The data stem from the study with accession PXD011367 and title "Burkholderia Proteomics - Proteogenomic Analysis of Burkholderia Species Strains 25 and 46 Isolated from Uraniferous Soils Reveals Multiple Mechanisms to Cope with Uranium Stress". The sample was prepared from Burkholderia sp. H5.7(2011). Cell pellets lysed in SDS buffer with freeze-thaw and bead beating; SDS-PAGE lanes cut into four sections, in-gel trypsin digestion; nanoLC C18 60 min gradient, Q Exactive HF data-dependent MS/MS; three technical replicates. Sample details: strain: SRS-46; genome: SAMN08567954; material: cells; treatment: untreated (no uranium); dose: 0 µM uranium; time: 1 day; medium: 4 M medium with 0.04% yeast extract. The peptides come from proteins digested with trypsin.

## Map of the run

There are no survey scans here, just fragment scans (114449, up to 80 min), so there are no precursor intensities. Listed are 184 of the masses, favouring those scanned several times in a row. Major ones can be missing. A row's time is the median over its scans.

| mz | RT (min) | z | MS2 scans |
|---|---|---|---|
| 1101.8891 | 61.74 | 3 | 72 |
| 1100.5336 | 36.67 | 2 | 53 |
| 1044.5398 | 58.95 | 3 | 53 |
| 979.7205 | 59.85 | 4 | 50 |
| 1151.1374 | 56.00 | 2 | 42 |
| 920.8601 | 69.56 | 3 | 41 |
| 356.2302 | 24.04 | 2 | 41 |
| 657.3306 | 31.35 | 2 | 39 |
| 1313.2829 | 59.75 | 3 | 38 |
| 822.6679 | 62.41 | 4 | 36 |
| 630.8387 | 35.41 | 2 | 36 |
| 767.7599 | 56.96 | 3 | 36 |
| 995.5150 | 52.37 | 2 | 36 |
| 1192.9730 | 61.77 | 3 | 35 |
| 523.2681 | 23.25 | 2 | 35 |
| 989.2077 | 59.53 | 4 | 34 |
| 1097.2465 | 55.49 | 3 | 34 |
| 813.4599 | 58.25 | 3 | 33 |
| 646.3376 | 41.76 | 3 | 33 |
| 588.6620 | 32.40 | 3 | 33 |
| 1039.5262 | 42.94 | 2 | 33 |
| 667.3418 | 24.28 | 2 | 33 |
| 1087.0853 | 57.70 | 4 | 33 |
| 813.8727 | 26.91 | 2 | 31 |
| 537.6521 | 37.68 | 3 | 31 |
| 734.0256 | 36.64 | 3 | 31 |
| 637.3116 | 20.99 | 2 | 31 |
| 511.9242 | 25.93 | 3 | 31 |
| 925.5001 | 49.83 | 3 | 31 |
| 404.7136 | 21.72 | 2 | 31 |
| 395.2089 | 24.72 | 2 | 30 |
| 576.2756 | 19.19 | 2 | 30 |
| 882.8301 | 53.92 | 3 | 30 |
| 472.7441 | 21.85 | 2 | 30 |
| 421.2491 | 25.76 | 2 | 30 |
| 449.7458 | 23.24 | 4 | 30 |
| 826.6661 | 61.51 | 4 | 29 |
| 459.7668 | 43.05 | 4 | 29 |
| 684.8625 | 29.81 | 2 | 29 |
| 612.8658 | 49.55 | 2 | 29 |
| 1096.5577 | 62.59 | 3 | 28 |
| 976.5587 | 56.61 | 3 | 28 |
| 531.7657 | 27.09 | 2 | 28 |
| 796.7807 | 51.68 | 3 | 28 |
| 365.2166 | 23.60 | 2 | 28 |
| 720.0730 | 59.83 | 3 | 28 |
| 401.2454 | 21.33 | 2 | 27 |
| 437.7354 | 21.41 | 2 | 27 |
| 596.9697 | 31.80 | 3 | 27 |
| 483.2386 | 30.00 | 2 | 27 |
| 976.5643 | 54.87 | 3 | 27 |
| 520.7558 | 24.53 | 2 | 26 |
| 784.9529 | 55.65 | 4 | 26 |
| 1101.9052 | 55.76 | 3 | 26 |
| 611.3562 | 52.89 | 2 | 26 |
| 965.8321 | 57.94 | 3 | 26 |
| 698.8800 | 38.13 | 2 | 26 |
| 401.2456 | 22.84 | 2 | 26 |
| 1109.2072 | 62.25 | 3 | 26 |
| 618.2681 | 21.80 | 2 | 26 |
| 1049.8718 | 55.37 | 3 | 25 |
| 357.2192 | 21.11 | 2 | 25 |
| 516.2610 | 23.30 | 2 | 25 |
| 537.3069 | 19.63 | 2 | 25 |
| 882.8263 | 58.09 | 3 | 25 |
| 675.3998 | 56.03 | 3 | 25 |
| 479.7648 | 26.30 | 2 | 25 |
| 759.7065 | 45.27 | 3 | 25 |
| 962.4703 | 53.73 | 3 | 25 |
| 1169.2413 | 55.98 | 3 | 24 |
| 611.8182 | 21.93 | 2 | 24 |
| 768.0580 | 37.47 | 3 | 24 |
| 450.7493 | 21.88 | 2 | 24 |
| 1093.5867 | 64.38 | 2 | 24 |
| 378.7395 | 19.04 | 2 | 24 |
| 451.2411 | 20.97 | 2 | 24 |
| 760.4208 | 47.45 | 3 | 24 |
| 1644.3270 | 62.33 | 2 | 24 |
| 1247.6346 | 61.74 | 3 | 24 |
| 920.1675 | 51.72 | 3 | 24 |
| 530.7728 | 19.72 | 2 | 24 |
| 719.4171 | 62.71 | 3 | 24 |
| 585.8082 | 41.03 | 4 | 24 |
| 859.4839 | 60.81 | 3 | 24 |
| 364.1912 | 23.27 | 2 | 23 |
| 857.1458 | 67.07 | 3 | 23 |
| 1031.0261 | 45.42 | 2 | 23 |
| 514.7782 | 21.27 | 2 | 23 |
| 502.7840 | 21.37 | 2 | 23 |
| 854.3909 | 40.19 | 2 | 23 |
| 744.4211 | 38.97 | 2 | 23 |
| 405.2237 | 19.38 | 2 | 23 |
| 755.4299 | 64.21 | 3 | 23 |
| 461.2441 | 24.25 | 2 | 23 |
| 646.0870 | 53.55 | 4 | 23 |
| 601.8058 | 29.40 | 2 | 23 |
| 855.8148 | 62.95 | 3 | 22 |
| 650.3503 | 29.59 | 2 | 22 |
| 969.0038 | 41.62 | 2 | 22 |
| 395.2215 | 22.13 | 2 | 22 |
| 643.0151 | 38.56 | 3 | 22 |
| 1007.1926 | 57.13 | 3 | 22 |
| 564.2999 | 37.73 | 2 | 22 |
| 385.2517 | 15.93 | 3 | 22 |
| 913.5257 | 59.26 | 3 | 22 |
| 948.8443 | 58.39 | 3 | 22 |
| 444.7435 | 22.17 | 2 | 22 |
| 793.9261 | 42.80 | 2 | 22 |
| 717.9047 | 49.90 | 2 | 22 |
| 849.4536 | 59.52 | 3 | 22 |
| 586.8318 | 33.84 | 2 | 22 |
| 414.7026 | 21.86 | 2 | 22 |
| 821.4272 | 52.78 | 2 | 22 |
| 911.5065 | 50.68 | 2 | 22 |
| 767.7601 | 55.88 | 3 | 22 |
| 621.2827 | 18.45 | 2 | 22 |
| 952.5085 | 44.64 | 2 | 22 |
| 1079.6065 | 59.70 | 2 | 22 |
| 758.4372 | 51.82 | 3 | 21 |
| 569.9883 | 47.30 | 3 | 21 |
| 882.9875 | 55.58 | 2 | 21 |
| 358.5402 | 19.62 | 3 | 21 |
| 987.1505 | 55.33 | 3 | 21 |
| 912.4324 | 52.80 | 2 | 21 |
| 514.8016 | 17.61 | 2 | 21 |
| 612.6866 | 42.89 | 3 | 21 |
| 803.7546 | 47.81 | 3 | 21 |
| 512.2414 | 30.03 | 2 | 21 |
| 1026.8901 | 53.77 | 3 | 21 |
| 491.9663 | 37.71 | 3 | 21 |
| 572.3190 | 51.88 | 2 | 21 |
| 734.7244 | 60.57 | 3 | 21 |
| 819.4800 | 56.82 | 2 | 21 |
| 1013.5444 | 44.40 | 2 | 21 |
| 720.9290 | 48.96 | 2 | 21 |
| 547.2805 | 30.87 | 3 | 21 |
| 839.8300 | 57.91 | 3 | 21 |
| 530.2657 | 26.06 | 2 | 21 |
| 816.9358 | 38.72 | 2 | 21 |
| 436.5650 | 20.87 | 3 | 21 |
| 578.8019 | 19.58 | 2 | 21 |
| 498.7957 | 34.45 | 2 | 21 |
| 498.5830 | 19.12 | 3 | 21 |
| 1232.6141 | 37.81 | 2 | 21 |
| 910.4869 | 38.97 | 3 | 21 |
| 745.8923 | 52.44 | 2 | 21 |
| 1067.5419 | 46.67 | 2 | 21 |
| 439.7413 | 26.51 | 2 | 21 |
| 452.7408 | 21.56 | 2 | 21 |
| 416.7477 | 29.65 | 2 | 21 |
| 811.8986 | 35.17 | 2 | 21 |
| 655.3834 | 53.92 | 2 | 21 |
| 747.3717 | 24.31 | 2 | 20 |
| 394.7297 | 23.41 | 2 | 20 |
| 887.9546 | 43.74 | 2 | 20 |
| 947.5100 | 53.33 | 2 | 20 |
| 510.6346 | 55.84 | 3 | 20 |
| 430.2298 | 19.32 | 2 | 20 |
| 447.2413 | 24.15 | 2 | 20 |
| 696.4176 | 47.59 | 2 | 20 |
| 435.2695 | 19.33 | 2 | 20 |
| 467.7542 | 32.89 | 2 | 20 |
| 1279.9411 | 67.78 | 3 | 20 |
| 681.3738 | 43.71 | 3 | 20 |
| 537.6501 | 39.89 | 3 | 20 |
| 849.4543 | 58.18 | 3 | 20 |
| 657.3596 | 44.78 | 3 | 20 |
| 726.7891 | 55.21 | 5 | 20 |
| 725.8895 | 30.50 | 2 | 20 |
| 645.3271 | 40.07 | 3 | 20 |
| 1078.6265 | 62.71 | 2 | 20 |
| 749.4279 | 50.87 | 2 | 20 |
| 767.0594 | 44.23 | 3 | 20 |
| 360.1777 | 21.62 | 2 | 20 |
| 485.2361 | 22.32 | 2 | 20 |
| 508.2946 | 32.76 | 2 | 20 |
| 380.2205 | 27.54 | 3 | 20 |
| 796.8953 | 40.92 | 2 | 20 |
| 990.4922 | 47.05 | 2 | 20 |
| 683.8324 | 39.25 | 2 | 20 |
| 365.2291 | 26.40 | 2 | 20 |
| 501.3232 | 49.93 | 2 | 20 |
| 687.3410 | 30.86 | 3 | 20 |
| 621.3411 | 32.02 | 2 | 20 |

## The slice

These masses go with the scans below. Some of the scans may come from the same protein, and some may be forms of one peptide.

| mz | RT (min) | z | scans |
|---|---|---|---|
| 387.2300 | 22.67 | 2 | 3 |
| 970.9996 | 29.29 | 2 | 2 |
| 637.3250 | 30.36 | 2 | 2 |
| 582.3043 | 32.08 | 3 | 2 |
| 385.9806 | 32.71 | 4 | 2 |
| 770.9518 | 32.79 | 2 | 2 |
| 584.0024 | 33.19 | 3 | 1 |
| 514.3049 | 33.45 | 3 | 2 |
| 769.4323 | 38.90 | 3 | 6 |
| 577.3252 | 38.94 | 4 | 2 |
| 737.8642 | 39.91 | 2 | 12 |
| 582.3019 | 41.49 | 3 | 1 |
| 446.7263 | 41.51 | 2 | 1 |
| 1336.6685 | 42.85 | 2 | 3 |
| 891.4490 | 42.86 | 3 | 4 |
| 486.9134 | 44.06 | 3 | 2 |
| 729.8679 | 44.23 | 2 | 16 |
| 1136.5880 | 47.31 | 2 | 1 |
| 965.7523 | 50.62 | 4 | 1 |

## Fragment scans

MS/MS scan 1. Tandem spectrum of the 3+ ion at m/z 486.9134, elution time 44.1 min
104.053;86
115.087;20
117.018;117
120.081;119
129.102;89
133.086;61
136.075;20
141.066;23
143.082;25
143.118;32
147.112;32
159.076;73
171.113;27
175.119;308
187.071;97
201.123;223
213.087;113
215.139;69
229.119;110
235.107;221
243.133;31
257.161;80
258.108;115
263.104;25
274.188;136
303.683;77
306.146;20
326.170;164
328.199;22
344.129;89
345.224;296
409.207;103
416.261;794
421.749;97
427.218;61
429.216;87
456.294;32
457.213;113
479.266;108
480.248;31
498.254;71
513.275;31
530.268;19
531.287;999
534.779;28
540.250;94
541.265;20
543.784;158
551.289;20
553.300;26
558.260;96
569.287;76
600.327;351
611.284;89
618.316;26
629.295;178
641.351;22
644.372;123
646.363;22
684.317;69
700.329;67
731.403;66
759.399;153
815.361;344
Marked peaks: y1 175.119, y2 274.188, y3 345.224, y4 416.261, y5 531.287, y6 644.372, y7 759.399, b3 344.129, b4 457.213, b5 558.260, b6 629.295, b7 700.329, b8 815.361, y2-17 257.161, y3-17 328.199, y5-18 513.275, b5-18 540.250, b6-18 611.284, a4 429.216, a5 530.268, int(AA-28) 115.087, int(AA) 143.082, int(AV-28) 143.118, int(AD-28) 159.076, int(AV) 171.113, int(AD) 187.071, int(DL-28) 201.123, int(PD) 213.087, int(LT) 215.139, int(DL) 229.119, int(AAD) 258.108, int(PDL) 326.170, int(PDLT) 427.218, int(PDLTA) 498.254, imm(M) 104.053
ID: MPDLTAADLDAAVR - near certain, 99%
From: Large ribosomal subunit protein uL11 (rplK, A0A0J5VZW2, Burkholderia cepacia)

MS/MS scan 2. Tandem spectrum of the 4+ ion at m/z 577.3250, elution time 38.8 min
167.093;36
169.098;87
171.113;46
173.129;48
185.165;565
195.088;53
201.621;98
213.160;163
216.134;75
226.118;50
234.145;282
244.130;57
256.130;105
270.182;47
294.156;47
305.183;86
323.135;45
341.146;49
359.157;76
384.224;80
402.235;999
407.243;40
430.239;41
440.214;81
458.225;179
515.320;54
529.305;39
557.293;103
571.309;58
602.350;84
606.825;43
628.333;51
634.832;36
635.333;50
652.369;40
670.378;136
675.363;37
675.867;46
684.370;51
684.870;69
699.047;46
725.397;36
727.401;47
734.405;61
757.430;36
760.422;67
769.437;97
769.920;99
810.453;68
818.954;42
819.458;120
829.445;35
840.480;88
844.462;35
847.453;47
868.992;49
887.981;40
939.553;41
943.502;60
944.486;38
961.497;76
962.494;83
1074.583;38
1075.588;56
Marked peaks: y2 234.145, y3 305.183, y4 402.235, y4^2 201.621, y5 515.320, y6 602.350, y8 760.422, y9 847.453, y10 961.497, y11 1074.583, y13^2 634.832, y14^2 684.370, y17^2 818.954, b2 213.160, b5 571.309, b6 670.378, b8 840.480, b9 939.553, y2-18 216.134, y4-18 384.224, y9-18 829.445, y14-18^2 675.363, b6-18 652.369, b17-17^2 844.462, a2 185.165, int(GH-28) 167.093, int(PA) 169.098, int(VA) 171.113, int(GH) 195.088, int(DK) 244.130, int(PAS) 256.130, int(VVA) 270.182, int(VGH) 294.156, int(DDK) 359.157, int(VGHL) 407.243, int(VDDK) 458.225, y13^2+i 635.333, y14-18^2+i 675.867, y14^2+i 684.870, y10+i 962.494
ID: LVDDKVVAVVGHLNSGTSIPASK - near certain, 99%
From: Branched chain amino acid ABC transporter substrate-binding protein (WT26_04540, A0A1B4PN51, Burkholderia cepacia)

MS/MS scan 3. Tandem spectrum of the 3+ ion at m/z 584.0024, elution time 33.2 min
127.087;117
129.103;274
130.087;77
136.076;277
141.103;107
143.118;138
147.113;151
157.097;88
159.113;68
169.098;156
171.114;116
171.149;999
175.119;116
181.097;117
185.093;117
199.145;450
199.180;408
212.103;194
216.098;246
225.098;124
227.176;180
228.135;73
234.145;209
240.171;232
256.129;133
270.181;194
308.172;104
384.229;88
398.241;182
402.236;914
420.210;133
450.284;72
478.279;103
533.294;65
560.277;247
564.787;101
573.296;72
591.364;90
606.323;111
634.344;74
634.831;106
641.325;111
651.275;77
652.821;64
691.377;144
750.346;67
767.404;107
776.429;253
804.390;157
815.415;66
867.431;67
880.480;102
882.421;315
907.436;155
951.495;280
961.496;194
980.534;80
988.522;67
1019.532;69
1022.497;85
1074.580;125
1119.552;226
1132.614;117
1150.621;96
Marked peaks: y1 147.113, y2 234.145, y4 402.236, y10 961.496, y11 1074.580, y12^2 606.323, y13^2 634.831, y14^2 691.377, y16^2 776.429, b2 199.145, b3 270.181, y1-18 129.103, y1-17 130.087, a2 171.149, int(PAS) 256.129, int(IGH) 308.172
ID: VVAVIGHLNSGTSIPASK - near certain, 99%
From: a variant or close relative of Branched chain amino acid ABC transporter substrate-binding protein (WT26_04540, A0A1B4PN51, Burkholderia cepacia)

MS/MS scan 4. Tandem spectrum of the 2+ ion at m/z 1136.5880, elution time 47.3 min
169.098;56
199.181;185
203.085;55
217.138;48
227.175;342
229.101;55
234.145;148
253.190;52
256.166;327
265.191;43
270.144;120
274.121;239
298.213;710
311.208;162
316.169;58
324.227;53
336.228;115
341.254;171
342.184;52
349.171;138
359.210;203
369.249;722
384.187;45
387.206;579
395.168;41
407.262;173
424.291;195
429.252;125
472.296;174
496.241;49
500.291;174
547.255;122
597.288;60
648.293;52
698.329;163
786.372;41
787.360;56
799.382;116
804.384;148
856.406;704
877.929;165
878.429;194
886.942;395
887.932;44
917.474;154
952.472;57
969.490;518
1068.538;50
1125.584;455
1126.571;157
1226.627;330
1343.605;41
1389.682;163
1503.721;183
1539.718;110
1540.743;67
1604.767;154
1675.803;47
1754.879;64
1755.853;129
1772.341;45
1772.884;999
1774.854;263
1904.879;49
Marked peaks: y2 234.145, y3 349.171, y4 496.241, y5 597.288, y6 698.329, y7 799.382, y8 856.406, y9 969.490, y11 1125.584, y12 1226.627, y13 1389.682, y14 1503.721, y15 1604.767, y16 1675.803, y17 1772.884, y17^2 886.942, y18^2 952.472, b2 227.175, b3 298.213, b4 369.249, b5 500.291, y17-18 1754.879, y17-17 1755.853, y17-18^2 877.929, y17-17^2 878.429, a2 199.181, a4 341.254, a5 472.296, int(PA) 169.098, int(AM) 203.085, int(MP) 229.101, int(LAA) 256.166, int(PAT) 270.144, int(AAM) 274.121, int(PATN) 384.187, int(LAAM) 387.206, int(PATNY) 547.255
ID: ILAAMPATNYTGVIGTTTFDSK - near certain, 99%
From: a variant or close relative of Branched chain amino acid ABC transporter substrate-binding protein (WT26_04540, A0A1B4PN51, Burkholderia cepacia)

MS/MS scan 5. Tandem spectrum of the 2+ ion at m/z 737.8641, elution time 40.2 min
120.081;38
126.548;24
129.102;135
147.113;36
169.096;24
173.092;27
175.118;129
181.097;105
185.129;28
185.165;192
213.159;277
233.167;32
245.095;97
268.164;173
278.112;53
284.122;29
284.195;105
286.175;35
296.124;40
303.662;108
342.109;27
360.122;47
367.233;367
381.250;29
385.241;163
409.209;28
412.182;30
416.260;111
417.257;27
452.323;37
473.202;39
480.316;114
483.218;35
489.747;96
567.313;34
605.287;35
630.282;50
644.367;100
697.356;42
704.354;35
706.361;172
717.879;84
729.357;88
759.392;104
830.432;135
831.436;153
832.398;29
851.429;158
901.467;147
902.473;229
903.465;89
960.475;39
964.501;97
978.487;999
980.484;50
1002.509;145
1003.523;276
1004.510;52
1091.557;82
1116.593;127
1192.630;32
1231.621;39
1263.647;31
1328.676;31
Relative to scan 1, the neutral mass is about 16.00 Da heavier. Recurring here: scan 1's y1, y4, y6 and y7. Shifted by that mass: that scan's b3 to 360.122, b4 to 473.202.
Marked peaks: y1 175.118, y4 416.260, y6 644.367, y7 759.392, y8 830.432, y9 901.467, y10 1002.509, b2 245.095, b3 360.122, b4 473.202, b2-64 181.097, b3-64 296.124, b3-18 342.109, precursor-17^2 729.357
ID: M[Oxidation]PDLTAADLDAAVR - near certain, 99%
From: Large ribosomal subunit protein uL11 (rplK, A0A0J5VZW2, Burkholderia cepacia)
Probably co-isolated: VIATIPGEQAFTTK/2 at m/z 738.41, with y1 147.113, b2 213.159, b3 284.195, b4 385.241, y5 567.313, y9 978.487, y12 1263.647

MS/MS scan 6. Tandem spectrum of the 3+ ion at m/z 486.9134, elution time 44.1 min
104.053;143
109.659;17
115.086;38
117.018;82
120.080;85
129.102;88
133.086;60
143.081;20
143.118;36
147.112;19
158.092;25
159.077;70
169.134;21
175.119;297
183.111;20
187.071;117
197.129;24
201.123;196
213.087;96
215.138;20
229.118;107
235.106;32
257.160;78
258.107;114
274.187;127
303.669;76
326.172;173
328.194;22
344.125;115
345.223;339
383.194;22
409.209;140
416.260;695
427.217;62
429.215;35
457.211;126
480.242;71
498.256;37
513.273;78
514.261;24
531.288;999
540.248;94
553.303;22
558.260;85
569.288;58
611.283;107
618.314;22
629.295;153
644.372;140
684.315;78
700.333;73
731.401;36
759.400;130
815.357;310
The same precursor as scan 1 and at about the same time. The peaks in common include that scan's b8, y1, y2, y3, y4, y5, y6 and y7.
Marked peaks: y1 175.119, y2 274.187, y3 345.223, y4 416.260, y5 531.288, y6 644.372, y7 759.400, b3 344.125, b4 457.211, b5 558.260, b6 629.295, b7 700.333, b8 815.357, y1-17 158.092, y2-17 257.160, y3-17 328.194, y5-18 513.273, y5-17 514.261, b5-18 540.248, b6-18 611.283, a4 429.215, int(AA-28) 115.086, int(AA) 143.081, int(AD-28) 159.077, int(AD) 187.071, int(LT-18) 197.129, int(DL-28) 201.123, int(PD) 213.087, int(LT) 215.138, int(DL) 229.118, int(AAD) 258.107, int(PDL) 326.172, int(PDLT) 427.217, int(PDLTA) 498.256, int(PDLTAA) 569.288, imm(M) 104.053
ID: MPDLTAADLDAAVR - near certain, 99%
From: Large ribosomal subunit protein uL11 (rplK, A0A0J5VZW2, Burkholderia cepacia)

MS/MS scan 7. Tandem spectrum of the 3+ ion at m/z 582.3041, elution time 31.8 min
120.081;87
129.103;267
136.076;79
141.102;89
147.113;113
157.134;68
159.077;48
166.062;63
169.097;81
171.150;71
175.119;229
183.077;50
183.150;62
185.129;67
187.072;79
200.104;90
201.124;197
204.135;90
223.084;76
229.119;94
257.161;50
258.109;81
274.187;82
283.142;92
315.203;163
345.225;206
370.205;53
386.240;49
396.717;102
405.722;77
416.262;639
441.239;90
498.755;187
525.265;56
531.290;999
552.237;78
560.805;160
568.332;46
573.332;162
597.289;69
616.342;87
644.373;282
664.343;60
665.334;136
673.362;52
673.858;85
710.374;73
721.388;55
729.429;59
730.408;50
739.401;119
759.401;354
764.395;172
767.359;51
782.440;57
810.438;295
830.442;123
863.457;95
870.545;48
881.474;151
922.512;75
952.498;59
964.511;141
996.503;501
Against scan 1, the neutral mass is about 286.17 Da heavier. Shared peaks include that scan's y1, y2, y3, y4, y5, y6 and y7.
Marked peaks: y1 175.119, y2 274.187, y3 345.225, y4 416.262, y5 531.290, y6 644.373, y7 759.401, y8 830.442, y13^2 664.343, b1 159.077, y2-17 257.161, int(AAD) 258.109
ID: [Carbamidomethyl]-TKMPDLTAADLDAAVR - very likely, 85% / something unlisted - long shot, 15%
From: Large ribosomal subunit protein uL11 (rplK, A0A0J5VZW2, Burkholderia cepacia)

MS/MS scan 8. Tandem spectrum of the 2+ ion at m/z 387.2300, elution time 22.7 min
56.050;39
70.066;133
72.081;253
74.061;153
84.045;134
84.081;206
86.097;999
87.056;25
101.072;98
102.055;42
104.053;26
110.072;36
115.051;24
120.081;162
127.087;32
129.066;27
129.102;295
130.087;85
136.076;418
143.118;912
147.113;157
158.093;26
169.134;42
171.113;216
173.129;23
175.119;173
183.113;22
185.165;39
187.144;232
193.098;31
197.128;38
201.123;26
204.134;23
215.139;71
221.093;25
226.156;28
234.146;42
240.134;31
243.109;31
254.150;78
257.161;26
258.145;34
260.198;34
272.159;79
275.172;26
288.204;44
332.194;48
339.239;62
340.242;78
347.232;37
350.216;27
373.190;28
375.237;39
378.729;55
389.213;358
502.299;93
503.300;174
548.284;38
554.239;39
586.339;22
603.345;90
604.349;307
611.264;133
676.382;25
Marked peaks: y1 147.113, y2 275.172, y3 332.194, y4 389.213, y5 502.299, y6 603.345, b2 171.113, b3 272.159, y1-18 129.102, y1-17 130.087, y2-18 257.161, y2-17 258.145, b3-18 254.150, a2 143.118, int(GG-28) 87.056, int(GG) 115.051, int(LT-28) 187.144, int(LT-18) 197.128, int(LT) 215.139, int(GGQ) 243.109, imm(T) 74.061, imm(Q-17) 84.045, imm(K-17) 84.081, imm(L/I) 86.097, imm(Q) 101.072
ID: GLTIGGQK - near certain, 99%
From: Branched chain amino acid ABC transporter substrate-binding protein (WT26_04540, A0A1B4PN51, Burkholderia cepacia)

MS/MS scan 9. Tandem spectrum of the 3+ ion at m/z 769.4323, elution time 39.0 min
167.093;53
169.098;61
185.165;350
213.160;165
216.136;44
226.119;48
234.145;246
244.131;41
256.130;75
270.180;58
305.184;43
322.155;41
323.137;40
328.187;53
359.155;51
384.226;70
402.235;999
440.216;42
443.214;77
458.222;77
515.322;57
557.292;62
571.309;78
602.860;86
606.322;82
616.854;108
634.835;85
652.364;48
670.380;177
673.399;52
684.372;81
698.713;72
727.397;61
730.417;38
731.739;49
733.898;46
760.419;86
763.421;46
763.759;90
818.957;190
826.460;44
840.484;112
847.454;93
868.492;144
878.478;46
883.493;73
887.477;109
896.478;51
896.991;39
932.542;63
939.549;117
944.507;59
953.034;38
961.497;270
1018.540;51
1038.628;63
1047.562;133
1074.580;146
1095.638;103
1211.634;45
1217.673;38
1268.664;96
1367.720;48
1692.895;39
The same neutral mass as scan 2, in a different charge state and at about the same time. The peaks in common include that scan's y5, y8, y9, y10, y11, y13^2, y14^2 and y17^2.
Marked peaks: y2 234.145, y3 305.184, y4 402.235, y5 515.322, y8 760.419, y9 847.454, y10 961.497, y11 1074.580, y12 1211.634, y12^2 606.322, y13 1268.664, y13^2 634.835, y14 1367.720, y14^2 684.372, y15^2 733.898, y17^2 818.957, y18^2 868.492, y19^2 932.542, y21^2 1047.562, y21^3 698.713, y22^3 731.739, b2 213.160, b3 328.187, b4 443.214, b5 571.309, b6 670.380, b8 840.484, b9 939.549, b10 1038.628, b11 1095.638, b12^2 616.854, b13^2 673.399, b14^2 730.417, b18^2 896.478, b19^2 953.034, y2-18 216.136, y4-18 384.226, b6-18 652.364, b18-18^2 887.477, b19-17^2 944.507, a2 185.165, precursor-18^3 763.421, precursor-17^3 763.759, int(PA) 169.098, int(DK) 244.131, int(PAS) 256.130, int(VVA) 270.180, int(DDK) 359.155, int(VDDK) 458.222
ID: LVDDKVVAVVGHLNSGTSIPASK - near certain, 99%
From: Branched chain amino acid ABC transporter substrate-binding protein (WT26_04540, A0A1B4PN51, Burkholderia cepacia)

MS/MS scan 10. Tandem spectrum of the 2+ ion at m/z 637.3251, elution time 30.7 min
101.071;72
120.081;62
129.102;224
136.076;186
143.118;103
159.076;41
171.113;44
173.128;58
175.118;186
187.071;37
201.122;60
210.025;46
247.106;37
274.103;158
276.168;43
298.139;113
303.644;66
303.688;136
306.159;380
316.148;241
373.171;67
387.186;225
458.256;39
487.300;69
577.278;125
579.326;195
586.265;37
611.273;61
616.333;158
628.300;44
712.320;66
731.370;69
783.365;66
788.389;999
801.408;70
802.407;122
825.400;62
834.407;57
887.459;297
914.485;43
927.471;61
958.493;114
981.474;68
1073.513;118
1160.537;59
Marked peaks: y1 175.118, y7 788.389, y8 887.459, y9 958.493, y10 1073.513, y11 1160.537, b2 201.122, b3 316.148, b4 387.186, b3-18 298.139, a2 173.128, int(AV-28) 143.118, int(DA-28) 159.076, int(AV) 171.113, int(DA) 187.071, int(SDA) 274.103, int(SDAV) 373.171, imm(Q) 101.071
ID: LSDAVADALQDR - near certain, 99%
From: Amino acid adenylation protein (VL15_09735, A0A0J5X5F8, Burkholderia cepacia)

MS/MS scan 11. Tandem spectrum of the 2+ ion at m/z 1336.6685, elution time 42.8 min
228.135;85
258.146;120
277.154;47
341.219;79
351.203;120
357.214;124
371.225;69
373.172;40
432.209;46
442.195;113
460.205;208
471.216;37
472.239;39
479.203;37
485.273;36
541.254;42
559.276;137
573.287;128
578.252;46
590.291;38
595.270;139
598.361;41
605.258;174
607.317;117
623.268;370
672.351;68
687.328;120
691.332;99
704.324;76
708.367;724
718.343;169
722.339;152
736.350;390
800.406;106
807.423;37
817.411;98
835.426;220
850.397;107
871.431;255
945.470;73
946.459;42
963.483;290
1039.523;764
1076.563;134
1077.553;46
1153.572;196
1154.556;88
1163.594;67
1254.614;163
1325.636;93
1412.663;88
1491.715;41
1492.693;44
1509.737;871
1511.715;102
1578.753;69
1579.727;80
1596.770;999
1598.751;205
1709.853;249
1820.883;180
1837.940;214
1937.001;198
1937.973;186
Marked peaks: y3 351.203, y5 607.317, y6 708.367, y7 871.431, y9 1039.523, y10 1153.572, y11 1254.614, y12 1325.636, y13 1412.663, y14 1509.737, y15 1596.770, y16 1709.853, y18 1937.001, b2 277.154, b6 623.268, b7 736.350, b8 835.426, b9 963.483, b10 1076.563, b11 1163.594, y5-17 590.291, y6-17 691.332, y14-18 1491.715, y14-17 1492.693, y15-18 1578.753, y15-17 1579.727, y17-17 1820.883, b6-18 605.258, b7-18 718.343, b8-18 817.411, b9-18 945.470, b9-17 946.459, a6 595.270, a8 807.423, int(VQ) 228.135, int(SGI) 258.146, int(IVQ) 341.219, int(SGIV) 357.214, int(DSGI) 373.172
ID: IYSDSGIVQISPSATNPAYTQQGFK - near certain, 99%
From: a variant or close relative of Branched chain amino acid ABC transporter substrate-binding protein (WT26_04540, A0A1B4PN51, Burkholderia cepacia)

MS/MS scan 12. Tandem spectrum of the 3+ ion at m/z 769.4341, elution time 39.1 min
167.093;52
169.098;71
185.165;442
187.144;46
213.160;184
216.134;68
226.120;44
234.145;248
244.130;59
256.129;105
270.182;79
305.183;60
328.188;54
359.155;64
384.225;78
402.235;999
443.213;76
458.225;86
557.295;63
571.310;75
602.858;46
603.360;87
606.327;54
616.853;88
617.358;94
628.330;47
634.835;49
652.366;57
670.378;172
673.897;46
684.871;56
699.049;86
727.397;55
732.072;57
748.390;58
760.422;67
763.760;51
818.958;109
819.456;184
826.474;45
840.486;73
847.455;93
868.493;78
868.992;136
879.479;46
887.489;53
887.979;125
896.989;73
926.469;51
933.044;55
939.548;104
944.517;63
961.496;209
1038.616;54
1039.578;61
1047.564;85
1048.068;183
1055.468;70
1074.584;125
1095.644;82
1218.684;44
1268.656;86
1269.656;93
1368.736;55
Same precursor as scan 9 and at about the same time. Recurring here: scan 9's y10, y11, y12^2, y13, y13^2, y17^2, y18^2 and y21^2.
Marked peaks: y2 234.145, y3 305.183, y4 402.235, y8 760.422, y9 847.455, y10 961.496, y11 1074.584, y12^2 606.327, y13 1268.656, y13^2 634.835, y17^2 818.958, y18^2 868.493, y21^2 1047.564, b2 213.160, b3 328.188, b4 443.213, b5 571.310, b6 670.378, b8 840.486, b9 939.548, b10 1038.616, b11 1095.644, b12^2 616.853, y2-18 216.134, y4-18 384.225, b6-18 652.366, b18-17^2 887.979, b19-17^2 944.517, a2 185.165, precursor-17^3 763.760, int(PA) 169.098, int(DK) 244.130, int(PAS) 256.129, int(VVA) 270.182, int(DDK) 359.155, int(VDDK) 458.225, b12^2+i 617.358, y17^2+i 819.456, y18^2+i 868.992, y21^2+i 1048.068, y13+i 1269.656
ID: LVDDKVVAVVGHLNSGTSIPASK - near certain, 99%
From: Branched chain amino acid ABC transporter substrate-binding protein (WT26_04540, A0A1B4PN51, Burkholderia cepacia)

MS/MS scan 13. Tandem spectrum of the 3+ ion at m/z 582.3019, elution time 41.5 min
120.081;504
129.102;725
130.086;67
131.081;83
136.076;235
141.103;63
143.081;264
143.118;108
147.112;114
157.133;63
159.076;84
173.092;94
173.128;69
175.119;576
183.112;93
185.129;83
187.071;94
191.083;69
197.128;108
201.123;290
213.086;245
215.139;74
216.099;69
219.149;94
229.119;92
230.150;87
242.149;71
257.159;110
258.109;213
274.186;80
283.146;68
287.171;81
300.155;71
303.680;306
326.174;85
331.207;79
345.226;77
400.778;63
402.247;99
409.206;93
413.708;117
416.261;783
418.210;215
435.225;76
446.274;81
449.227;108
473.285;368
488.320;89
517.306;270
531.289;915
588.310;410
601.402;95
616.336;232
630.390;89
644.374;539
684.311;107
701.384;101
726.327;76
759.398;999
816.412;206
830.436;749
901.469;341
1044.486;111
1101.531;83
Same precursor as scan 7, but 10 min later. The peaks in common include that scan's y1, y2, y3, y4, y5, y6, y7 and y8.
Marked peaks: y1 175.119, y2 274.186, y3 345.226, y4 416.261, y5 531.289, y6 644.374, y7 759.398, y8 830.436, y9 901.469, b1 159.076, b2 287.171, b3 418.210, b10 1101.531, y2-17 257.159, b7-18^2 413.708, b8-18^2 449.227, a1 131.081, int(AA) 143.081, int(TA) 173.092, int(AD) 187.071, int(LT-18) 197.128, int(DL-28) 201.123, int(PD) 213.086, int(LT) 215.139, int(DL) 229.119, int(AAV) 242.149, int(AAD) 258.109, int(ADL) 300.155
ID: [Carbamidomethyl]-TKMPDLTAADLDAAVR - likely, 80% / something unlisted - long shot, 20%
From: Large ribosomal subunit protein uL11 (rplK, A0A0J5VZW2, Burkholderia cepacia), if the peptide is right

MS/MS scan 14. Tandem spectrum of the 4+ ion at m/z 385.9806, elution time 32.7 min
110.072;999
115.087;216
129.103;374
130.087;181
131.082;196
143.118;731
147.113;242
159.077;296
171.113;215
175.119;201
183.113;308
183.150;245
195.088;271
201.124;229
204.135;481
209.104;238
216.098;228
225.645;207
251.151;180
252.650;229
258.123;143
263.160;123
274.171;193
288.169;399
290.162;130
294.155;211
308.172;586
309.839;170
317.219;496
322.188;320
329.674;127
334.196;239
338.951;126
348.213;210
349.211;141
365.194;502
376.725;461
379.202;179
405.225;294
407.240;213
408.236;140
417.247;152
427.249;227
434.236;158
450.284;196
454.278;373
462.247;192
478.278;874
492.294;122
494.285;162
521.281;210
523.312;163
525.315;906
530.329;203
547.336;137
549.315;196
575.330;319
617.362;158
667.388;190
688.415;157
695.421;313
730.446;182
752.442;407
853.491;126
Marked peaks: y1 147.113, y2 204.135, y3 317.219, y4 454.278, y5 525.315, y5^2 263.160, y7 695.421, y7^2 348.213, y8 752.442, y8^2 376.725, y9 853.491, y9^2 427.249, b2 171.113, b3 308.172, b4 407.240, b5 478.278, b6 575.330, b6^2 288.169, b7 688.415, y1-18 129.103, y1-17 130.087, y11-18^2 523.312, b3-18 290.162, a2 143.118, a5 450.284, a6 547.336, int(TG-28) 131.082, int(TG) 159.077, int(GH) 195.088, int(AH) 209.104, int(TGG) 216.098, int(HL) 251.151, int(GHV) 294.155, int(IAH) 322.188, int(GHVA) 365.194, int(HVAP) 405.225, imm(H) 110.072
ID: IGHVAPLTGGIAHLGK - near certain, 99%
From: Branched chain amino acid ABC transporter substrate-binding protein (WT26_04540, A0A1B4PN51, Burkholderia cepacia)

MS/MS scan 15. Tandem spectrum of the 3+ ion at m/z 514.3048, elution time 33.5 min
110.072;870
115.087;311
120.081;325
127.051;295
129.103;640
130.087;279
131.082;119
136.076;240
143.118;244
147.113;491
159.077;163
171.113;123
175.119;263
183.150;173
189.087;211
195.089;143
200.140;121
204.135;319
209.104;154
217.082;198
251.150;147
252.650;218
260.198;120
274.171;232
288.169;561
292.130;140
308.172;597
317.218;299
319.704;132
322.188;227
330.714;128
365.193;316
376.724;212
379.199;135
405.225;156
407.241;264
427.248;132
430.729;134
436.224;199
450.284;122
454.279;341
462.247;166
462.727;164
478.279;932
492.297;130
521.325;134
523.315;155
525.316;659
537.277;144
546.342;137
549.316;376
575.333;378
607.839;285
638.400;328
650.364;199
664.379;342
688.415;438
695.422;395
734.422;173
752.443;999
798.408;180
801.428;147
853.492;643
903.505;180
Same neutral mass as scan 14, at another charge. The peaks in common include scan 14's y3, y4, y5, y7, y8, y8^2, y9 and y9^2.
Marked peaks: y1 147.113, y2 204.135, y3 317.218, y4 454.279, y5 525.316, y6 638.400, y6^2 319.704, y7 695.422, y8 752.443, y8^2 376.724, y9 853.492, y9^2 427.248, b2 171.113, b3 308.172, b4 407.241, b5 478.279, b6 575.333, b6^2 288.169, b7 688.415, b10 903.505, y1-18 129.103, y1-17 130.087, y11-18^2 523.315, a2 143.118, a5 450.284, int(TG-28) 131.082, int(TG) 159.077, int(GH) 195.089, int(AH) 209.104, int(HL) 251.150, int(IAH) 322.188, int(GHVA) 365.193, int(HVAP) 405.225, imm(H) 110.072
ID: IGHVAPLTGGIAHLGK - near certain, 99%
From: Branched chain amino acid ABC transporter substrate-binding protein (WT26_04540, A0A1B4PN51, Burkholderia cepacia)

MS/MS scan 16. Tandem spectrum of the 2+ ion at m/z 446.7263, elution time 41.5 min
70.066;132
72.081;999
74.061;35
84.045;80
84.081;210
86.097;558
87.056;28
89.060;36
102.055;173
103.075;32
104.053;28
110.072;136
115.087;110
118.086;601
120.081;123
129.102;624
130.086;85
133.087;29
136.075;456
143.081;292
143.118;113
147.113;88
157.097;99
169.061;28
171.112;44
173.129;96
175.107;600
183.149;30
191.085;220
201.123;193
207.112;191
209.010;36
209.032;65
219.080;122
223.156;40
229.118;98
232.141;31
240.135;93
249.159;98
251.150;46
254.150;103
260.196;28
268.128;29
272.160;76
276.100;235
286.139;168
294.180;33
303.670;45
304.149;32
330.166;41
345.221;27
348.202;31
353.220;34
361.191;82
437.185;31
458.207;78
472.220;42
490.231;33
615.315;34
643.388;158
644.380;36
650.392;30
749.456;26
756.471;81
Marked peaks: y1 118.086, y2 175.107, y3 304.149, b2 219.080, b3 276.100, b5 490.231, y2-18 157.097, y3-18 286.139, b5-18 472.220, a2 191.085, int(GI-28) 143.118, int(GI) 171.112, int(TV-28) 173.129, int(TV) 201.123, int(VE) 229.118, int(GIT-18) 254.150, int(GIT) 272.160, int(TVE) 330.166, imm(V) 72.081, imm(T) 74.061, imm(E-18) 84.045, imm(L/I) 86.097, imm(E) 102.055, imm(M) 104.053
ID: SMGITVEGV - near certain, 99%
From: Large ribosomal subunit protein uL11 (rplK, A0A0J5VZW2, Burkholderia cepacia)

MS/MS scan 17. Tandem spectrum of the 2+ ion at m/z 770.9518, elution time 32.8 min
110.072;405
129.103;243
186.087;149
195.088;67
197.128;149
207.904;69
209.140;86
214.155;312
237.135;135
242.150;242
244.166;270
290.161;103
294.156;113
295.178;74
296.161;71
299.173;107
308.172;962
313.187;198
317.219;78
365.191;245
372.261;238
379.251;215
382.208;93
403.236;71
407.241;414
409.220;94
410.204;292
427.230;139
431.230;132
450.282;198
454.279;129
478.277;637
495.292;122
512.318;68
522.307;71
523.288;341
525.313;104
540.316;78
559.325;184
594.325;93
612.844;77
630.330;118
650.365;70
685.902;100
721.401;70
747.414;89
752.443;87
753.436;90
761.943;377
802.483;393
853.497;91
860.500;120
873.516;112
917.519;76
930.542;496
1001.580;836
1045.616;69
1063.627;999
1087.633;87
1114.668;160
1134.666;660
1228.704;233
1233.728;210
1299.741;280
Same neutral mass as scan 15, at another charge. Recurring here: scan 15's b3, b4, b5, y3, y4, y5, y8 and y9.
Marked peaks: y3 317.219, y4 454.279, y5 525.313, y8 752.443, y9 853.497, y11 1063.627, y12 1134.666, y13 1233.728, y14^2 685.902, b3 308.172, b4 407.241, b5 478.277, b12 1087.633, b13^2 612.844, y1-18 129.103, y11-18 1045.616, y12-17^2 559.325, b3-18 290.161, a5 450.282, precursor-18^2 761.943, int(GH) 195.088, int(HV-28) 209.140, int(HV) 237.135, int(GHV) 294.156, int(GGIA) 299.173, int(GHVA) 365.191, imm(H) 110.072
ID: IGHVAPLTGGIAHLGK - near certain, 99%
From: Branched chain amino acid ABC transporter substrate-binding protein (WT26_04540, A0A1B4PN51, Burkholderia cepacia)
Probably co-isolated: QLANIAGAPYGIKPK/2 at m/z 770.95, with b2 242.150, y2 244.166, b3 313.187, y3 372.261, b4 427.230, b5 540.316, y7 802.483, y8 873.516, y9 930.542, y10 1001.580, y11 1114.668, y12 1228.704, y13 1299.741

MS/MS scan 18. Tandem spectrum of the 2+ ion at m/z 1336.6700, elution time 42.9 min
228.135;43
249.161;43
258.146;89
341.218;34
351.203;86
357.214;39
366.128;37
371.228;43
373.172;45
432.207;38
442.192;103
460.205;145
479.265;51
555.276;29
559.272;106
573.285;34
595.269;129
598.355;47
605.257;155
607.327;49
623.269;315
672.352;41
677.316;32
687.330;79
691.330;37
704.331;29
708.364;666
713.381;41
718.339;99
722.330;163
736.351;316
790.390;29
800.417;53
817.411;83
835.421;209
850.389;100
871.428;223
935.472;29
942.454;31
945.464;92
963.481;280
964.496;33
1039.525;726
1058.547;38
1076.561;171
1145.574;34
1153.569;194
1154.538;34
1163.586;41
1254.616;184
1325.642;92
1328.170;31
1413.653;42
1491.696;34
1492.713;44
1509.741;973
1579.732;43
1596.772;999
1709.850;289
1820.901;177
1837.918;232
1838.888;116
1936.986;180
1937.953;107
The same precursor as scan 11 and at about the same time. The peaks in common include scan 11's y9, y10, y11, y12, y14, y15, y16 and y18.
Marked peaks: y3 351.203, y4 479.265, y5 607.327, y6 708.364, y7 871.428, y9 1039.525, y10 1153.569, y11 1254.616, y12 1325.642, y14 1509.741, y15 1596.772, y16 1709.850, y17 1837.918, y18 1936.986, b6 623.269, b7 736.351, b8 835.421, b9 963.481, b10 1076.561, b11 1163.586, y14-17 1492.713, y15-17 1579.732, y17-17 1820.901, b6-18 605.257, b7-18 718.339, b8-18 817.411, b9-18 945.464, b10-18 1058.547, b11-18 1145.574, a2 249.161, a6 595.269, precursor-17^2 1328.170, int(VQ) 228.135, int(SGI) 258.146, int(IVQ) 341.218, int(SGIV) 357.214, int(YSD) 366.128, int(DSGI) 373.172
ID: IYSDSGIVQISPSATNPAYTQQGFK - near certain, 99%
From: a variant or close relative of Branched chain amino acid ABC transporter substrate-binding protein (WT26_04540, A0A1B4PN51, Burkholderia cepacia)

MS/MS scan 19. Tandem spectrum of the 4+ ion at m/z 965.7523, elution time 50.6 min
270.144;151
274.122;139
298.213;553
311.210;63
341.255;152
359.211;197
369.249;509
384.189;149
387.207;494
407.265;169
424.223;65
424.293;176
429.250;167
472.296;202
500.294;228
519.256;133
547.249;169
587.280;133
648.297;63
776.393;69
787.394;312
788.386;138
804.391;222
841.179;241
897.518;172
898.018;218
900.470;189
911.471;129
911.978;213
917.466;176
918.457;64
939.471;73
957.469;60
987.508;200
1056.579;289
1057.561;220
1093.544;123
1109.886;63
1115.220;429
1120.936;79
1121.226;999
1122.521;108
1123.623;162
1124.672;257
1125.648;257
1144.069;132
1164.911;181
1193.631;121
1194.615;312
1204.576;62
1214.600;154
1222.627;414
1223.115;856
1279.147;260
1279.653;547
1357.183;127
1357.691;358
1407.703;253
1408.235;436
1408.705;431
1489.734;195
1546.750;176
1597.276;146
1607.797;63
Compared with scan 4, the neutral mass is about 1587.82 Da heavier. Shared peaks include that scan's b3, b4 and b5.
Marked peaks: y3 424.223, y4 587.280, y6 787.394, y7 900.470, y9 1056.579, y10 1193.631, y16^2 911.471, y22^2 1222.627, y23^2 1279.147, y25^2 1357.183, y26^2 1407.703, b3 298.213, b4 369.249, b5 500.294, b29^3 987.508, b24-18^2 1204.576, a4 341.255, a5 472.296, int(PAT) 270.144, int(AAM) 274.122, int(PATN) 384.189, int(LAAM) 387.207, int(PATNY) 547.249, int(PATNYT) 648.297, y16^2+i 911.978, y23^2+i 1279.653, y25^2+i 1357.691
ID: ILAAMPATNYTGVIGTTTFDSKGDLQHGVISLYNYK - very likely, 90%
From: a variant or close relative of Branched chain amino acid ABC transporter substrate-binding protein (WT26_04540, A0A1B4PN51, Burkholderia cepacia)

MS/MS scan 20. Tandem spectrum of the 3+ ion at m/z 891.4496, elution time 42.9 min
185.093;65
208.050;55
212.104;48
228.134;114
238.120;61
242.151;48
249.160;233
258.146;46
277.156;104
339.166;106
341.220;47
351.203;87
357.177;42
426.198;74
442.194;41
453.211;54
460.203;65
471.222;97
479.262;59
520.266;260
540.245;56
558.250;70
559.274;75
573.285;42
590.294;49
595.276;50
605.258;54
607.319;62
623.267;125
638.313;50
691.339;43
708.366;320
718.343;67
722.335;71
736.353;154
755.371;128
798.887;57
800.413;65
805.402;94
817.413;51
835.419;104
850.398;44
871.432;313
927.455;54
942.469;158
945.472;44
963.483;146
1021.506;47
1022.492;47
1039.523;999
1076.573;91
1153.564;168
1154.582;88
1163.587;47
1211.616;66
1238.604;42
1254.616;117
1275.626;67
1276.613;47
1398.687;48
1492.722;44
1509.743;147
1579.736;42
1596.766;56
Same neutral mass as scan 18, in a different charge state and at about the same time. Shared peaks include scan 18's y5, y6, y7, y9, y10, y11, y14 and y15.
Marked peaks: y3 351.203, y4 479.262, y5 607.319, y6 708.366, y7 871.432, y8 942.469, y9 1039.523, y9^2 520.266, y10 1153.564, y11 1254.616, y14 1509.743, y14^2 755.371, y15 1596.766, y15^2 798.887, b2 277.156, b6 623.267, b7 736.353, b8 835.419, b9 963.483, b10 1076.573, b11 1163.587, y5-17 590.294, y6-17 691.339, y9-18 1021.506, y9-17 1022.492, y14-17 1492.722, y15-17 1579.736, b6-18 605.258, b7-18 718.343, b8-18 817.413, b9-18 945.472, a2 249.160, a6 595.276, int(SP) 185.093, int(NP) 212.104, int(VQ) 228.134, int(QI) 242.151, int(SGI) 258.146, int(IVQ) 341.220, int(PSAT) 357.177, int(PSATN) 471.222
ID: IYSDSGIVQISPSATNPAYTQQGFK - near certain, 99%
From: a variant or close relative of Branched chain amino acid ABC transporter substrate-binding protein (WT26_04540, A0A1B4PN51, Burkholderia cepacia)

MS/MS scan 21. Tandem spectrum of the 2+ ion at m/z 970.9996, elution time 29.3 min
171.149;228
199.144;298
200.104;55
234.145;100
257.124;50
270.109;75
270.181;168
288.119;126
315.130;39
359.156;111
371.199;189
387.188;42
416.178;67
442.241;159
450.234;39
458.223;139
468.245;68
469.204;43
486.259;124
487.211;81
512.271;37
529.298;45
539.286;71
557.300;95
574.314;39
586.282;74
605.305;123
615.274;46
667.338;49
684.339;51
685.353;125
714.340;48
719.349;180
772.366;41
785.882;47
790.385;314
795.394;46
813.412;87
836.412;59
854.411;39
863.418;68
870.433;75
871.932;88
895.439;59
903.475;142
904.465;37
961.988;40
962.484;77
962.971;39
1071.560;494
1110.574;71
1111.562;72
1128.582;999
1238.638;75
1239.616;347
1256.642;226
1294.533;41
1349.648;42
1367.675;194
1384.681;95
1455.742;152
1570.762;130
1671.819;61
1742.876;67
Marked peaks: y2 234.145, y3 371.199, y4 442.241, y5 605.305, y6 719.349, y7 790.385, y8 903.475, y10 1071.560, y11 1128.582, y12 1256.642, y13 1384.681, y14 1455.742, y15^2 785.882, y16 1671.819, y16^2 836.412, y17 1742.876, y17^2 871.932, b2 199.144, b3 270.181, b5 486.259, b6 557.300, b7 685.353, b8 813.412, b9 870.433, b16 1570.762, y7-18 772.366, y11-18 1110.574, y11-17 1111.562, y12-18 1238.638, y12-17 1239.616, y13-17 1367.675, y13-17^2 684.339, y17-17^2 863.418, b5-18 468.245, b6-18 539.286, b7-18 667.338, b8-18 795.394, a2 171.149, a6 529.298, precursor-18^2 961.988, precursor-17^2 962.484, int(AQ) 200.104, int(QQ) 257.124, int(ATD-18) 270.109, int(ATD) 288.119, int(DAQ) 315.130, int(ATDA) 359.156, int(VATD) 387.188, int(TDAQ) 416.178
ID: VVATDAQQGPALANYAHSK - near certain, 99%
From: Branched chain amino acid ABC transporter substrate-binding protein (WT26_04540, A0A1B4PN51, Burkholderia cepacia)

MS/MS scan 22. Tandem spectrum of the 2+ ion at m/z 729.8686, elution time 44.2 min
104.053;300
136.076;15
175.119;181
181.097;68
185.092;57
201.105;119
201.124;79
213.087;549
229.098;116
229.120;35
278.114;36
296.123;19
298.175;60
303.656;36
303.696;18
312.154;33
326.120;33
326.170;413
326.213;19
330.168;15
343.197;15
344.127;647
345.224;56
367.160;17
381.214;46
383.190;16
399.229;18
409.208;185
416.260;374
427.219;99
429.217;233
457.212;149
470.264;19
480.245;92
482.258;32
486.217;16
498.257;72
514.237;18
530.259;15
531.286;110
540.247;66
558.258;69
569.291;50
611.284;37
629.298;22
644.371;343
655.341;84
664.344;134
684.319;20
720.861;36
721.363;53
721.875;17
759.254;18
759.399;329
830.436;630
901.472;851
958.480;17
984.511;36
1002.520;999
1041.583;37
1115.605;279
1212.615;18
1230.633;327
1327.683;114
The same neutral mass as scan 1, at another charge and at about the same time. The peaks in common include scan 1's b5, b6, y1, y3, y4, y5, y6 and y7.
Marked peaks: y1 175.119, y3 345.224, y4 416.260, y5 531.286, y6 644.371, y7 759.399, y8 830.436, y9 901.472, y10 1002.520, y11 1115.605, y12 1230.633, y13 1327.683, y13^2 664.344, b2 229.098, b3 344.127, b4 457.212, b5 558.258, b6 629.298, y10-18 984.511, y12-18 1212.615, y13-18^2 655.341, b3-18 326.120, b5-18 540.247, b6-18 611.284, a2 201.105, a4 429.217, precursor-18^2 720.861, int(PD-28) 185.092, int(DL-28) 201.124, int(PD) 213.087, int(DL) 229.120, int(DLT-18) 312.154, int(PDL) 326.170, int(DLT) 330.168, int(PDLT) 427.219, int(PDLTA) 498.257, int(PDLTAA) 569.291, imm(M) 104.053, precursor-18^2+i 721.363
ID: MPDLTAADLDAAVR - near certain, 99%
From: Large ribosomal subunit protein uL11 (rplK, A0A0J5VZW2, Burkholderia cepacia)

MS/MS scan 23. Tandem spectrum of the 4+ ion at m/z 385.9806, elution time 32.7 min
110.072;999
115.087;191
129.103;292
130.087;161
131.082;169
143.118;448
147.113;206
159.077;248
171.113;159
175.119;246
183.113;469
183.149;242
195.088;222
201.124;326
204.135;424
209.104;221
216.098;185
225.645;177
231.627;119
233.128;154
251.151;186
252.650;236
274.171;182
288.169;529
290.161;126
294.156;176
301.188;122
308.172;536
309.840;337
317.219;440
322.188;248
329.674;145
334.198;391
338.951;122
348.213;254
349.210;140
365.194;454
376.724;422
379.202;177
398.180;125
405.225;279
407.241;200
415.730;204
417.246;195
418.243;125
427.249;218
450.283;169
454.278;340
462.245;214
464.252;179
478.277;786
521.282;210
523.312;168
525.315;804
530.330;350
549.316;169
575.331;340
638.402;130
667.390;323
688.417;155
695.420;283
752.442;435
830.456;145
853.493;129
Same precursor as scan 14 and at about the same time. The peaks in common include that scan's y4, y5, y7, y7^2, y8, y8^2, y9 and y9^2.
Marked peaks: y1 147.113, y2 204.135, y3 317.219, y4 454.278, y5 525.315, y6 638.402, y7 695.420, y7^2 348.213, y8 752.442, y8^2 376.724, y9 853.493, y9^2 427.249, b2 171.113, b3 308.172, b4 407.241, b5 478.277, b6 575.331, b6^2 288.169, b7 688.417, y1-18 129.103, y1-17 130.087, y9-18^2 418.243, y11-18^2 523.312, b3-18 290.161, a2 143.118, a5 450.283, int(TG-28) 131.082, int(TG) 159.077, int(GH) 195.088, int(AH) 209.104, int(TGG) 216.098, int(HL) 251.151, int(GHV) 294.156, int(IAH) 322.188, int(GHVA) 365.194, int(HVAP) 405.225, imm(H) 110.072
ID: IGHVAPLTGGIAHLGK - near certain, 99%
From: Branched chain amino acid ABC transporter substrate-binding protein (WT26_04540, A0A1B4PN51, Burkholderia cepacia)

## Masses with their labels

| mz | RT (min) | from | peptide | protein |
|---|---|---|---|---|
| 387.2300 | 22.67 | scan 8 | GLTIGGQK | Branched chain amino acid ABC transporter substrate-binding protein (A0A1B4PN51) |
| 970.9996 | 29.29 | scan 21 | VVATDAQQGPALANYAHSK | Branched chain amino acid ABC transporter substrate-binding protein (A0A1B4PN51) |
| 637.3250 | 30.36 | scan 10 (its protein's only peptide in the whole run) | LSDAVADALQDR | Amino acid adenylation protein (A0A0J5X5F8) (rests on one peptide) |
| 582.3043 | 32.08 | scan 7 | [Carbamidomethyl]-TKMPDLTAADLDAAVR | rplK |
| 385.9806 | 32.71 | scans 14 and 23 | IGHVAPLTGGIAHLGK | Branched chain amino acid ABC transporter substrate-binding protein (A0A1B4PN51) |
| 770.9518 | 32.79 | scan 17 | IGHVAPLTGGIAHLGK | Branched chain amino acid ABC transporter substrate-binding protein (A0A1B4PN51) |
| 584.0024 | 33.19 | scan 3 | VVAVIGHLNSGTSIPASK | a variant or close relative of Branched chain amino acid ABC transporter substrate-binding protein (A0A1B4PN51) |
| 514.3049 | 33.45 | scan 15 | IGHVAPLTGGIAHLGK | Branched chain amino acid ABC transporter substrate-binding protein (A0A1B4PN51) |
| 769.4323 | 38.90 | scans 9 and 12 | LVDDKVVAVVGHLNSGTSIPASK | Branched chain amino acid ABC transporter substrate-binding protein (A0A1B4PN51) |
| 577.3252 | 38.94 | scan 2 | LVDDKVVAVVGHLNSGTSIPASK | Branched chain amino acid ABC transporter substrate-binding protein (A0A1B4PN51) |
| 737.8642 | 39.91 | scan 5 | M[Oxidation]PDLTAADLDAAVR | rplK |
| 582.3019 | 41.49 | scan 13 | [Carbamidomethyl]-TKMPDLTAADLDAAVR (uncertain) | rplK, if the peptide is right |
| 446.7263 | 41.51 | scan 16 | SMGITVEGV | rplK |
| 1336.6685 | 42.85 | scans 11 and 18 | IYSDSGIVQISPSATNPAYTQQGFK | a variant or close relative of Branched chain amino acid ABC transporter substrate-binding protein (A0A1B4PN51) |
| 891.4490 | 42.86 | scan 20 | IYSDSGIVQISPSATNPAYTQQGFK | a variant or close relative of Branched chain amino acid ABC transporter substrate-binding protein (A0A1B4PN51) |
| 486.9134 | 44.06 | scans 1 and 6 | MPDLTAADLDAAVR | rplK |
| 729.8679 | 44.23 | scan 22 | MPDLTAADLDAAVR | rplK |
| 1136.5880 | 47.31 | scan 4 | ILAAMPATNYTGVIGTTTFDSK | a variant or close relative of Branched chain amino acid ABC transporter substrate-binding protein (A0A1B4PN51) |
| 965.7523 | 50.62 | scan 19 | ILAAMPATNYTGVIGTTTFDSKGDLQHGVISLYNYK | a variant or close relative of Branched chain amino acid ABC transporter substrate-binding protein (A0A1B4PN51) |

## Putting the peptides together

- Scans 1, 5, 6, 7, 16 and 22: 3 peptides of Large ribosomal subunit protein uL11 (rplK, A0A0J5VZW2, Burkholderia cepacia). These scans cover residues 112-127 and 135-143 of its 143 residues. Scan 13 may belong here too.
- Scans 2, 3, 4, 8, 9, 11, 12, 14, 15, 17, 18, 19, 20, 21 and 23: 8 peptides of Branched chain amino acid ABC transporter substrate-binding protein (WT26_04540, A0A1B4PN51, Burkholderia cepacia) or of its close relatives.